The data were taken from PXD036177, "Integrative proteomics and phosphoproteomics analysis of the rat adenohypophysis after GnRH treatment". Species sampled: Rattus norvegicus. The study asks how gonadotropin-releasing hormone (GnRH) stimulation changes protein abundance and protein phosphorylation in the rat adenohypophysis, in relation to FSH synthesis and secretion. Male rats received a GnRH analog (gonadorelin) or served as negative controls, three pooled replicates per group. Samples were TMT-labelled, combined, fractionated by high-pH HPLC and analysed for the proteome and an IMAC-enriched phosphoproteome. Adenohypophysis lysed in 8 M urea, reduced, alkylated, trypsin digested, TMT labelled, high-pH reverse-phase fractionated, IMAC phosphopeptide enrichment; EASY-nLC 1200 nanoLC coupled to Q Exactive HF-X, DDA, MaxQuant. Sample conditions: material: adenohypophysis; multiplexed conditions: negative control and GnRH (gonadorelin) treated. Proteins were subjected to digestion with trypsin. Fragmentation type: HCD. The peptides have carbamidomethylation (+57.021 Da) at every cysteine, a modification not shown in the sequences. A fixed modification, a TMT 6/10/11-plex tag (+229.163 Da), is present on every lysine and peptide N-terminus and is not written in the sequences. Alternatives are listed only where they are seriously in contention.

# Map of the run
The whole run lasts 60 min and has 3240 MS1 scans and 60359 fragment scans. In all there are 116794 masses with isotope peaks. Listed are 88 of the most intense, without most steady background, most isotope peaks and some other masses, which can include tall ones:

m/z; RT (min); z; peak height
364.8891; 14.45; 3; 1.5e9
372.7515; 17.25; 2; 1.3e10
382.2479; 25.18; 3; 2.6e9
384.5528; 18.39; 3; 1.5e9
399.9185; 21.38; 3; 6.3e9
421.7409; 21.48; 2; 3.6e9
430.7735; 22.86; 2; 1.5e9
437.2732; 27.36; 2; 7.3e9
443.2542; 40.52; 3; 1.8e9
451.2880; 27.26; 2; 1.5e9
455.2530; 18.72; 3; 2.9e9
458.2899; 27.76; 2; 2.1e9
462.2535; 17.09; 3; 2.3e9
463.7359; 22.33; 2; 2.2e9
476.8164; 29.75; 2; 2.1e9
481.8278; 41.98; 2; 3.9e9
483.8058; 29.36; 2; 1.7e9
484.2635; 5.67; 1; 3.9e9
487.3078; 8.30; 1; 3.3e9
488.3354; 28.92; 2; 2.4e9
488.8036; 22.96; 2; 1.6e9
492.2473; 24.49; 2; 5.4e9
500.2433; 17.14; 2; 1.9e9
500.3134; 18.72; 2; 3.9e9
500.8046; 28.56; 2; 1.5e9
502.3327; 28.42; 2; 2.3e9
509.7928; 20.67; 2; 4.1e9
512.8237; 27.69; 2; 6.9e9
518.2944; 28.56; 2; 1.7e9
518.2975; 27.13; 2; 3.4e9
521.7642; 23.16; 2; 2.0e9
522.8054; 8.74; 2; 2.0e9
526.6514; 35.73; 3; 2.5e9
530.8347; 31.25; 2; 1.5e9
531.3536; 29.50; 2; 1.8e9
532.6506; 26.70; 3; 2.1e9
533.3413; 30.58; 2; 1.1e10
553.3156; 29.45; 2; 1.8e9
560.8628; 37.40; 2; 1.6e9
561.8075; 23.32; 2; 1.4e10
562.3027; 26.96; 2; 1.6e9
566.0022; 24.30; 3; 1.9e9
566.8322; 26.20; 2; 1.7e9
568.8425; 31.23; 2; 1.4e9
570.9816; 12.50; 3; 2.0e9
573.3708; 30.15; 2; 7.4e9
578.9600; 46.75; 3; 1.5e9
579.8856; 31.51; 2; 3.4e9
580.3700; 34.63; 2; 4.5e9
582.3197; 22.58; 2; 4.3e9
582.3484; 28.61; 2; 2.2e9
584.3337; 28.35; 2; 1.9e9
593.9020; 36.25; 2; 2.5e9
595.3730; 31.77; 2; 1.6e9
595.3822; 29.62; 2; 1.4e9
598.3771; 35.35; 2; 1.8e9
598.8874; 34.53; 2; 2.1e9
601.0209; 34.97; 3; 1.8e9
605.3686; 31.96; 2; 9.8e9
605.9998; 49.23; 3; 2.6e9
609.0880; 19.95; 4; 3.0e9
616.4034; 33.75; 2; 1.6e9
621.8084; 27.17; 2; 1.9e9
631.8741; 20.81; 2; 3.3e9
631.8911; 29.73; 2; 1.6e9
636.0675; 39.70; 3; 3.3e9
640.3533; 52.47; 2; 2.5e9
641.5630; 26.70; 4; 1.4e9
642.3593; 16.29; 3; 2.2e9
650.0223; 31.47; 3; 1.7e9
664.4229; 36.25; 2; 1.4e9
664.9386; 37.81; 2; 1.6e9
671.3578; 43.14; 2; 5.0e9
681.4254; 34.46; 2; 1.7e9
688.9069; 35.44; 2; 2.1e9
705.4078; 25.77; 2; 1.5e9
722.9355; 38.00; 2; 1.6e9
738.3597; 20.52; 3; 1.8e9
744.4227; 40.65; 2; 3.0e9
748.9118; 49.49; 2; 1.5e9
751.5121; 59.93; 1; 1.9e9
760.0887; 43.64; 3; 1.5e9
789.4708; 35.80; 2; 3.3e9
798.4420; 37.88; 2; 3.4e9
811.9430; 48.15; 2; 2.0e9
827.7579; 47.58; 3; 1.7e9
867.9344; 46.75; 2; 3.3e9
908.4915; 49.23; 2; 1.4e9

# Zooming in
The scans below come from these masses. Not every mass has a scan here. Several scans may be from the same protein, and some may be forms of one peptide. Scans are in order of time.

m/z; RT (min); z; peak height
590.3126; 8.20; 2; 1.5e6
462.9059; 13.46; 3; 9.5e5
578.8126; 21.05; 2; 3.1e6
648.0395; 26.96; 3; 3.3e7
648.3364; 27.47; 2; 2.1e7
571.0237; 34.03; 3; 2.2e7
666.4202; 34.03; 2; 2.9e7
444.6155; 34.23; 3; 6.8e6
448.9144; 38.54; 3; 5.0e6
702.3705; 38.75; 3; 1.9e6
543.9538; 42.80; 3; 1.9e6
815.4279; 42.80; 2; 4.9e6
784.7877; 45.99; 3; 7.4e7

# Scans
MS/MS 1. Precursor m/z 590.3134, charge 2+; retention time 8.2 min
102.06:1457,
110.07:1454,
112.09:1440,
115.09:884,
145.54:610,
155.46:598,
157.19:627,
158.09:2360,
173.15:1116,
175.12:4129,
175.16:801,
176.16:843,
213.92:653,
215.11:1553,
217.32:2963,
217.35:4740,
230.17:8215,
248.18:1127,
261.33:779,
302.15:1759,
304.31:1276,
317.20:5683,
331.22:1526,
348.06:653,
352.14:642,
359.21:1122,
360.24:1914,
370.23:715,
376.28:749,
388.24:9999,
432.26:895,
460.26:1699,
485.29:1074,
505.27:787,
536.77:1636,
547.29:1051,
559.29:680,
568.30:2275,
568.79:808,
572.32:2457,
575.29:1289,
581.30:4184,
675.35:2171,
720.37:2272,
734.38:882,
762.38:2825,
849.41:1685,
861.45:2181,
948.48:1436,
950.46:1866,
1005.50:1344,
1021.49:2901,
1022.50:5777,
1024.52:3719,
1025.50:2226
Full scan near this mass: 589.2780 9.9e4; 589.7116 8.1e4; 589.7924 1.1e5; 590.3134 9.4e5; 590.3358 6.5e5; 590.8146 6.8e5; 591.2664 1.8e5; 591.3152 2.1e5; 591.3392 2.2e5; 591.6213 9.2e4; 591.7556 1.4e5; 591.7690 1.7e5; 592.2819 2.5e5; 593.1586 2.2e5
Peptide: TESQSVSGR
Certainty: very strong, 99%
Interpreted peaks: Imm-E (102.06), Imm-R-NH3 (112.09), y(1)-NH3+ (158.09), y(1)+ (175.12), y(2)-NH3+ (215.11), intact tag (230.17), y(3)-NH3+ (302.15), b(1)+ (331.22), a(2)+ (432.26), b(2)+ (460.26), y(5)+ (505.27), b(3)+ (547.29), precursor-H2O++ (581.30), b(4)+ (675.35), y(7)+ (720.37), b(5)+ (762.38), y(8)+ (849.41), b(6)+ (861.45), b(7)+ (948.48), b(8)+ (1005.50)

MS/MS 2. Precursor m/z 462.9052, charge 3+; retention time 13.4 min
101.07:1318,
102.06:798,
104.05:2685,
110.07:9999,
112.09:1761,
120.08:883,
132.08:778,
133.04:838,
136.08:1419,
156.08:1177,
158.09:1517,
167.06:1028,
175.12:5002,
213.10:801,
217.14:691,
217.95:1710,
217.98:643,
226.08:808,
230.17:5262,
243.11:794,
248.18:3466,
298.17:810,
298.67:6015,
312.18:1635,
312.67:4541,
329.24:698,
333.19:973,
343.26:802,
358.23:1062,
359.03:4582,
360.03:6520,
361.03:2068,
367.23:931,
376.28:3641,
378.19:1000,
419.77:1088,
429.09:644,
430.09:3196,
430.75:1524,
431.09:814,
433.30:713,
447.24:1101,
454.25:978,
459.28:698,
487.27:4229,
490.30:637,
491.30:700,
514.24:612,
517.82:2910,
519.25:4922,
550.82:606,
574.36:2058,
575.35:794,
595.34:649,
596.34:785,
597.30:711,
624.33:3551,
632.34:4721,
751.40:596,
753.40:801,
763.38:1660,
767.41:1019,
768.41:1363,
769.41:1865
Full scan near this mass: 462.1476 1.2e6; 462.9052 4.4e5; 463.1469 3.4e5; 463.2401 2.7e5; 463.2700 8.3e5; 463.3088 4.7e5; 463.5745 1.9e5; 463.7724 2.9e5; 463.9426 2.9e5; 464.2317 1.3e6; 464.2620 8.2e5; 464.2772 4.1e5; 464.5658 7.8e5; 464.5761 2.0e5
Peptide: QEHMLGESAR
Certainty: very strong, 99%
Interpreted peaks: Imm-Q (101.07), Imm-E (102.06), Imm-M (104.05), Imm-H (110.07), Imm-R-NH3 (112.09), y(1)-NH3+ (158.09), y(1)+ (175.12), intact tag (230.17), b(3)++ (312.67), y(3)+ (333.19), b(1)+ (358.23), b(4)++ (378.19), a(2)+ (459.28), b(2)+ (487.27), y(5)+ (519.25), a(3)+ (596.34), b(3)+ (624.33), y(6)+ (632.34), y(7)+ (763.38)

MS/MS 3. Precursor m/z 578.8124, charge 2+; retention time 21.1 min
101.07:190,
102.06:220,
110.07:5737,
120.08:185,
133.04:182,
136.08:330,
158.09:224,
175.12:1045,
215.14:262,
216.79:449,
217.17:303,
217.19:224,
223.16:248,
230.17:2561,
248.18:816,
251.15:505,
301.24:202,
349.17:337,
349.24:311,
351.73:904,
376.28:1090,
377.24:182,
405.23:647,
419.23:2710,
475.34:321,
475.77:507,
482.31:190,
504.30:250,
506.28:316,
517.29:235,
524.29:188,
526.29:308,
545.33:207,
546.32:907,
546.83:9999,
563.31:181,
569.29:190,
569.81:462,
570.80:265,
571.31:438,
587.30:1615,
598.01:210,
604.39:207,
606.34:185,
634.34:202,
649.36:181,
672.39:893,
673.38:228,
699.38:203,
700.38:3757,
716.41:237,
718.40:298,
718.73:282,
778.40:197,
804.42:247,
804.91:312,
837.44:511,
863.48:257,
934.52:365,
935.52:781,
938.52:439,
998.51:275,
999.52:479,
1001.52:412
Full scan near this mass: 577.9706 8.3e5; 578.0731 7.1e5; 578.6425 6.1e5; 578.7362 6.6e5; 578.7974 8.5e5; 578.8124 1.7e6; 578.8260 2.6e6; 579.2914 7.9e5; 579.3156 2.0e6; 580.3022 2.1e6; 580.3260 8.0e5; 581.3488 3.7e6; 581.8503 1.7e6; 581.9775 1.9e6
Peptide: ENNIHLTS
Certainty: strong, 85%
Interpreted peaks: Imm-E (102.06), Imm-H (110.07), intact tag (230.17), b(5)++ (419.23), b(6)++ (475.77), b(7)++ (526.29), b(3)-H2O+ (569.29), precursor-H2O++ (569.81), b(3)+ (587.30), a(4)+ (672.39), b(4)+ (700.38), b(5)+ (837.44)

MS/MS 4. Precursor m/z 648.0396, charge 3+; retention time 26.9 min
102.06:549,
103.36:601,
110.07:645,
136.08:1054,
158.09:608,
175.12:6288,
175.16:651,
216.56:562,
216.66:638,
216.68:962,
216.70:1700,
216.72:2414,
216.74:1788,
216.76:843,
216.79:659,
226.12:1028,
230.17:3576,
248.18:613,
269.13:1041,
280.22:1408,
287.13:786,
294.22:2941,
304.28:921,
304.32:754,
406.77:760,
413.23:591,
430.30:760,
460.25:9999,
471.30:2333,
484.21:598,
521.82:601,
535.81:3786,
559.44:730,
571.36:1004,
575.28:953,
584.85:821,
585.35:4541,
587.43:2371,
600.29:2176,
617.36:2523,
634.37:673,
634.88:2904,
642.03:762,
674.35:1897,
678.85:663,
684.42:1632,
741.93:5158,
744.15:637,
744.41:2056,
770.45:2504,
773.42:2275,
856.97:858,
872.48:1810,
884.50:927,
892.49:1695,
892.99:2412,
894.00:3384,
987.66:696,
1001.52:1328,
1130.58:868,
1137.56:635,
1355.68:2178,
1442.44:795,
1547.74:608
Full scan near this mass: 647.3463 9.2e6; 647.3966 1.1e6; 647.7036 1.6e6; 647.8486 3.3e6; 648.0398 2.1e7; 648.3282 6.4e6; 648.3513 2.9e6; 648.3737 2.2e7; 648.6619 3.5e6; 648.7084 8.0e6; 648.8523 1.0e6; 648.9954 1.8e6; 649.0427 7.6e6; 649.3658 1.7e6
Peptide: KPQEEVVVDGVER
Certainty: very strong, 99%
Interpreted peaks: Imm-E (102.06), y(1)-NH3+ (158.09), y(1)+ (175.12), int. PQ (226.12), intact tag (230.17), y(2)-NH3+ (287.13), b(1)++ (294.22), b(3)++ (406.77), y(4)+ (460.25), b(4)++ (471.30), b(5)++ (535.81), a(1)+ (559.44), y(5)+ (575.28), b(6)++ (585.35), b(1)+ (587.43), b(7)++ (634.88), precursor-H2O+++ (642.03), y(6)+ (674.35), b(8)++ (684.42), b(9)++ (741.93), b(10)++ (770.45), y(7)+ (773.42), y(8)+ (872.48), b(12)++ (884.50), y(9)+ (1001.52), y(10)+ (1130.58), y(12)+ (1355.68)

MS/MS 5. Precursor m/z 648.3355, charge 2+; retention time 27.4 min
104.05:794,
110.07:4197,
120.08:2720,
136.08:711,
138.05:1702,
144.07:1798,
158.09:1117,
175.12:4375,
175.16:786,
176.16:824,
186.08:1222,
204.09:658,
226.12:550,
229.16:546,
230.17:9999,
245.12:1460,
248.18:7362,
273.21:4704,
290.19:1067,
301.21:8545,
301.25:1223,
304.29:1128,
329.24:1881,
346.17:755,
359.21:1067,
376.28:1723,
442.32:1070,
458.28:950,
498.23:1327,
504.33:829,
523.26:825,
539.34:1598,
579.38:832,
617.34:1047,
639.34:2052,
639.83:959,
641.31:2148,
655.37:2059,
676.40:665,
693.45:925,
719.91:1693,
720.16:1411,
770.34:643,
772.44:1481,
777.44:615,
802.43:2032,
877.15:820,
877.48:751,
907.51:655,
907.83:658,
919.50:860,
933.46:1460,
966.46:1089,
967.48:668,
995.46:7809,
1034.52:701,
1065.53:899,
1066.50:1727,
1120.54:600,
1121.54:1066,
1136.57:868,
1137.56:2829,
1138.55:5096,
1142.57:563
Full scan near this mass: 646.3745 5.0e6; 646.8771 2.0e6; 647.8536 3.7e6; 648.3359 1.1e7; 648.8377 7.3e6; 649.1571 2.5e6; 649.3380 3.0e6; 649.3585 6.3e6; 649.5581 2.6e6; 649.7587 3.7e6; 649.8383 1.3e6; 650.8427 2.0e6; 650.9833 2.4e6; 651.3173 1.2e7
Peptide: APQEFMTSR
Certainty: very strong, 99%
Interpreted peaks: Imm-M (104.05), Imm-F (120.08), y(1)-NH3+ (158.09), y(1)+ (175.12), intact tag (230.17), y(2)-NH3+ (245.12), a(1)+ (273.21), b(1)+ (301.21), y(3)-NH3+ (346.17), y(8)++ (498.23), precursor-H2O++ (639.34), precursor-NH3++ (639.83), y(5)+ (641.31), b(4)+ (655.37), y(6)+ (770.34), b(5)+ (802.43), b(6)+ (933.46), y(8)+ (995.46), b(7)+ (1034.52), b(8)+ (1121.54)

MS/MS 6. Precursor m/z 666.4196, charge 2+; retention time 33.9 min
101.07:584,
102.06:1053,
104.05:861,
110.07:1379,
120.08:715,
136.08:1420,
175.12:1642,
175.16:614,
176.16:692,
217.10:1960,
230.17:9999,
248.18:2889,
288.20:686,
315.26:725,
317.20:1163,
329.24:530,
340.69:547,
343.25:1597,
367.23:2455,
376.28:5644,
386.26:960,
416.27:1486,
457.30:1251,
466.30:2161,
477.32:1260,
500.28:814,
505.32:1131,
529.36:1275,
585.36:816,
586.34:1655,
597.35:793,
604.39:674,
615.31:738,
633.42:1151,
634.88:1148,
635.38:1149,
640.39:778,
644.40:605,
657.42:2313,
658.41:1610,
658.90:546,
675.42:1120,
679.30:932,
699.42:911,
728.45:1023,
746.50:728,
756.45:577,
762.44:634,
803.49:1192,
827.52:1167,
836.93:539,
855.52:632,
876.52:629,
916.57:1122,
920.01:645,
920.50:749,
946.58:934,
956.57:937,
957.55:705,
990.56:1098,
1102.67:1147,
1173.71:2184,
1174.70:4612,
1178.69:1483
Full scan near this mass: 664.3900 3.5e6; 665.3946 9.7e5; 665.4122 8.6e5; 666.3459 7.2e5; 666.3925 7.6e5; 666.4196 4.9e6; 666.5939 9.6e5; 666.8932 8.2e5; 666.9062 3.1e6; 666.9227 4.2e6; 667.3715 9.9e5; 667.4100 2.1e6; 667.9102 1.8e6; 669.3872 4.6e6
Peptide: GVAELGVTK
Certainty: very strong, 99%
Interpreted peaks: Imm-E (102.06), intact tag (230.17), y(1)+ (376.28), b(2)+ (386.26), b(3)+ (457.30), y(2)+ (477.32), b(4)+ (586.34), y(4)+ (633.42), precursor-H2O++ (657.42), b(5)+ (699.42), a(6)+ (728.45), y(5)+ (746.50), b(6)+ (756.45), a(7)+ (827.52), b(7)+ (855.52), y(7)+ (946.58), b(8)+ (956.57)

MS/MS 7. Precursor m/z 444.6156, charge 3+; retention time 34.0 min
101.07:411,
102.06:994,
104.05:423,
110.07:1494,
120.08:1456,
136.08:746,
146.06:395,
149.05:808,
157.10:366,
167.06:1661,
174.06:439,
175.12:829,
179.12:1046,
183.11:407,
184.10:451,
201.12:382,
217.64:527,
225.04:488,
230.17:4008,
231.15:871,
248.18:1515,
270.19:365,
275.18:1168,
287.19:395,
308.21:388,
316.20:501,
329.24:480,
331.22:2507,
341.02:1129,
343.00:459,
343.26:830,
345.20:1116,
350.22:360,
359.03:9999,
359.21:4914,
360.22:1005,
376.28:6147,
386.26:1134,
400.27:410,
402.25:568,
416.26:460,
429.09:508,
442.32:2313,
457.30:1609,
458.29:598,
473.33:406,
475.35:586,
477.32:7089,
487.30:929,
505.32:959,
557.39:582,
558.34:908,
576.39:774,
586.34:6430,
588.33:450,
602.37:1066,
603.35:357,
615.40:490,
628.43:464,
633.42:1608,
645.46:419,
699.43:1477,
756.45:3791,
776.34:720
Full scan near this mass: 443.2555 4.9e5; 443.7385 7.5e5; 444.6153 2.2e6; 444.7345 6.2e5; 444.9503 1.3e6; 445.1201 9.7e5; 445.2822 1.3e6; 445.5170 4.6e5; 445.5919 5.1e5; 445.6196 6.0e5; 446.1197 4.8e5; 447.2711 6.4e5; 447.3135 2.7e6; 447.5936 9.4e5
Same neutral mass as scan 6, in a different charge state and at about the same time. The peaks in common include scan 6's b(2)+, b(3)+, b(4)+, b(5)+, b(6)+, y(1)+, y(2)+ and y(4)+.
Peptide: GVAELGVTK
Certainty: very strong, 99%
Interpreted peaks: Imm-E (102.06), intact tag (230.17), b(1)+ (287.19), y(4)-H2O++ (308.21), y(1)+ (376.28), b(2)+ (386.26), b(3)+ (457.30), y(2)+ (477.32), a(4)+ (558.34), y(3)+ (576.39), b(4)+ (586.34), y(4)-H2O+ (615.40), y(4)+ (633.42), b(5)+ (699.43), b(6)+ (756.45)

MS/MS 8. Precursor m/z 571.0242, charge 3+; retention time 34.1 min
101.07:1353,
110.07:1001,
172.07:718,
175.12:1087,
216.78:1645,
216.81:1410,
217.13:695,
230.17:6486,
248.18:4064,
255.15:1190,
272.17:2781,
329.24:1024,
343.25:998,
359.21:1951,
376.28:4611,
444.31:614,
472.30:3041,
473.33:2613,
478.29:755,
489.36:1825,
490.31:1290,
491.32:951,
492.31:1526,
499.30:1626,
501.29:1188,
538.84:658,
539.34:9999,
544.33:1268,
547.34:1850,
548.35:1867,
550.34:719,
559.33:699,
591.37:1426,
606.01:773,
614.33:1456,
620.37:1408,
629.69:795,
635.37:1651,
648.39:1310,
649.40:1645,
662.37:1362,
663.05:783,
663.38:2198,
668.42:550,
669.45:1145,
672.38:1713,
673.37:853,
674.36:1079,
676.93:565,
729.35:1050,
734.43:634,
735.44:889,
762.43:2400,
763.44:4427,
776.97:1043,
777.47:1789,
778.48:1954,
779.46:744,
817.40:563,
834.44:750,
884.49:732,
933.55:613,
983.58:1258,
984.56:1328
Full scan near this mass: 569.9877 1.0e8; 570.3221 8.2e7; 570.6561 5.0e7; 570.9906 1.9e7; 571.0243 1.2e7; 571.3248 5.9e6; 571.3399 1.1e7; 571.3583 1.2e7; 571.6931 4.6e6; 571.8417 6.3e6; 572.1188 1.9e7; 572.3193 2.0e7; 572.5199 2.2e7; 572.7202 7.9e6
Peptide: ESEVPLVVRPK
Certainty: weak, 60%
Interpreted peaks: intact tag (230.17), b(1)+ (359.21), y(1)+ (376.28), y(2)+ (473.33), y(10)-NH3++ (668.42), b(4)+ (674.36), y(10)++ (676.93), b(6)+ (884.49), b(7)+ (983.58)

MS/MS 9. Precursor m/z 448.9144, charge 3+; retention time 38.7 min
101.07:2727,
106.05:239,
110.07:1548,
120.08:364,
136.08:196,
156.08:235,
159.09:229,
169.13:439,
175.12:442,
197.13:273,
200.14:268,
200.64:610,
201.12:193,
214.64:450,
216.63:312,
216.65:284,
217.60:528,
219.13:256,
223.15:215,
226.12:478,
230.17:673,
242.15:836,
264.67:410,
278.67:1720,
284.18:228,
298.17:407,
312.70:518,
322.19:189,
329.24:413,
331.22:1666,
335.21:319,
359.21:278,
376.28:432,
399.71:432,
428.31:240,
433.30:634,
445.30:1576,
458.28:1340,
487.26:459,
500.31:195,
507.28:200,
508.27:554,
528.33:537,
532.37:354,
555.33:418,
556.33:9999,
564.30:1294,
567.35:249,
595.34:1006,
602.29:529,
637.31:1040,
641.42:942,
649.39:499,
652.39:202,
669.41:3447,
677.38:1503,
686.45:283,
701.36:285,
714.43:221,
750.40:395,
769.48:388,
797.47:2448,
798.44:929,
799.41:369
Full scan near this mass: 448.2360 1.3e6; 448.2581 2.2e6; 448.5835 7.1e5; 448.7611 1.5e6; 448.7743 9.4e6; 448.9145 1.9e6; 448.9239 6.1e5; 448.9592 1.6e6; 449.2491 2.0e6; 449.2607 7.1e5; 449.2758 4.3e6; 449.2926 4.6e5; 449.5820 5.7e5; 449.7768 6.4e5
Peptide: VEHIEWFR
Certainty: very strong, 99%
Interpreted peaks: Imm-H (110.07), Imm-F (120.08), Imm-W (159.09), y(1)+ (175.12), intact tag (230.17), b(3)++ (298.17), y(2)+ (322.19), b(1)+ (329.24), b(2)+ (458.28), y(3)+ (508.27), a(3)+ (567.35), b(3)+ (595.34), y(4)+ (637.31), y(5)+ (750.40)

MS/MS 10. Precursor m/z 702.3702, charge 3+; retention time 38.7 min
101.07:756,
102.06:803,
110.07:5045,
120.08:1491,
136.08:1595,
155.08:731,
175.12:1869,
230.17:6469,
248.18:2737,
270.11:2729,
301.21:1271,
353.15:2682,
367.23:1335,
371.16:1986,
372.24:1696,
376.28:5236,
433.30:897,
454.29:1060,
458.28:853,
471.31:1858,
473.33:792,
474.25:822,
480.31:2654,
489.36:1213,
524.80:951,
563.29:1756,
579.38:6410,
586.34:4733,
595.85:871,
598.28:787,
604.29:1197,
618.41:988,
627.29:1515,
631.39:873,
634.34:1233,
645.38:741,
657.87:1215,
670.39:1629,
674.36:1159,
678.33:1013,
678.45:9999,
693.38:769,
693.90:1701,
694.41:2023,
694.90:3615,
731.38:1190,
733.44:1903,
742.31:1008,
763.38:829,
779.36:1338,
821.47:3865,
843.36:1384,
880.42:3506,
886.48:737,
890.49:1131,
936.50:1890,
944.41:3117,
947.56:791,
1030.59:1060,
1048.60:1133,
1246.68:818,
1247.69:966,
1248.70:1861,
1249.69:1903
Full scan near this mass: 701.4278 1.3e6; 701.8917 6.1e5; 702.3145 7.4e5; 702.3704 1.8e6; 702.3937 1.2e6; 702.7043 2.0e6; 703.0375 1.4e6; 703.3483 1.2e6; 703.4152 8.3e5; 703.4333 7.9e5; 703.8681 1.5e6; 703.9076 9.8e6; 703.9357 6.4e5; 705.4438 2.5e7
Peptide: HLVVPGDTITTDTGFM(ox)R
Certainty: very strong, 99%
Interpreted peaks: Imm-H (110.07), Imm-F (120.08), y(1)+ (175.12), intact tag (230.17), int. PGD (270.11), b(1)+ (367.23), int. PGDT (371.16), b(2)+ (480.31), b(8)++ (524.80), y(5)-CH4SO+ (563.29), b(3)+ (579.38), y(5)+ (627.29), b(4)+ (678.45), y(6)+ (742.31), y(7)+ (843.36), y(8)-CH4SO+ (880.42), y(8)+ (944.41), b(7)+ (947.56), b(8)-H2O+ (1030.59), b(8)+ (1048.60)

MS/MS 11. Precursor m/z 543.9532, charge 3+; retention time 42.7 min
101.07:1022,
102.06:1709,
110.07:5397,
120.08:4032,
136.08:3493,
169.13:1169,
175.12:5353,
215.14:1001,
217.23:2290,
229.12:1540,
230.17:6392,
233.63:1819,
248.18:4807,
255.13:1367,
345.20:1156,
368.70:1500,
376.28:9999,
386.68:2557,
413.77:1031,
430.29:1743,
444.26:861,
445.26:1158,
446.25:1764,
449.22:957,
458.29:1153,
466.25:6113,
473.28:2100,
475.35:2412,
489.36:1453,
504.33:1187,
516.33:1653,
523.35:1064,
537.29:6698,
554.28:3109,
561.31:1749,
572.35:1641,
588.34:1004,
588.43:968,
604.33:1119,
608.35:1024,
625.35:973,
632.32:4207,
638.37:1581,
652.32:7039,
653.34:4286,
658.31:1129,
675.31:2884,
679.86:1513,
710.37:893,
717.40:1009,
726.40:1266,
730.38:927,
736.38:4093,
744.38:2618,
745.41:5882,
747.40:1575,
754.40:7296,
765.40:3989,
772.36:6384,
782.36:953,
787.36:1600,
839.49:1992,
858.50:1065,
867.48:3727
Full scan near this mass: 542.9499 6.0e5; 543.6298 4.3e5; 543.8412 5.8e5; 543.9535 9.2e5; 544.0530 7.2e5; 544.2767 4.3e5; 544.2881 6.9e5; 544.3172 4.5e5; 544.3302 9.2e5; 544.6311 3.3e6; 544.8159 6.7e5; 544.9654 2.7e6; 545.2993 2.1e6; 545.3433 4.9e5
Peptide: ESWLLPGEEANR
Certainty: very strong, 99%
Interpreted peaks: Imm-E (102.06), y(1)+ (175.12), intact tag (230.17), y(7)++ (386.68), b(2)+ (446.25), a(3)+ (604.33), b(3)+ (632.32), y(6)+ (675.31), b(4)+ (745.41), y(7)+ (772.36), b(5)+ (858.50)

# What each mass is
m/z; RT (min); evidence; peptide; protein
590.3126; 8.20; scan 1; TESQSVSGR; Gprasp2
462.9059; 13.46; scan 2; QEHMLGESAR; Map3k4
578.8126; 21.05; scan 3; ENNIHLTS; Mrps31
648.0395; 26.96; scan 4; KPQEEVVVDGVER; Gprasp2
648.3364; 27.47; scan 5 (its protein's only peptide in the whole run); APQEFMTSR; Adpgk (rests on one peptide)
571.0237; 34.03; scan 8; ESEVPLVVRPK (uncertain); Gprasp2, if the peptide is right
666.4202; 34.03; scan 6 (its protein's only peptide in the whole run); GVAELGVTK; Fam32a (rests on one peptide)
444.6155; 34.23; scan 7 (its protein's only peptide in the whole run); GVAELGVTK; Fam32a (rests on one peptide)
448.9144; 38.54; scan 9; VEHIEWFR; Mrps31
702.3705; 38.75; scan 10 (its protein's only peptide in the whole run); HLVVPGDTITTDTGFM(ox)R; Exosc2 (rests on one peptide)
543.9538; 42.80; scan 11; ESWLLPGEEANR; Gprasp2
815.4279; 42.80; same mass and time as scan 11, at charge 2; ESWLLPGEEANR; Gprasp2
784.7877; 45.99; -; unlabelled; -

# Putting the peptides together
- Scans 1, 4 and 11: 3 peptides of G protein-coupled receptor associated sorting protein 2 (Gprasp2, D4A542). These scans cover residues 17-29, 67-75 and 338-349 of its 836 residues. Scan 8 may belong here too.
- Scans 3 and 9: 2 peptides of Small ribosomal subunit protein mS31 (Mrps31, B0BN56). These scans cover residues 361-368 and 380-387 of its 387 residues.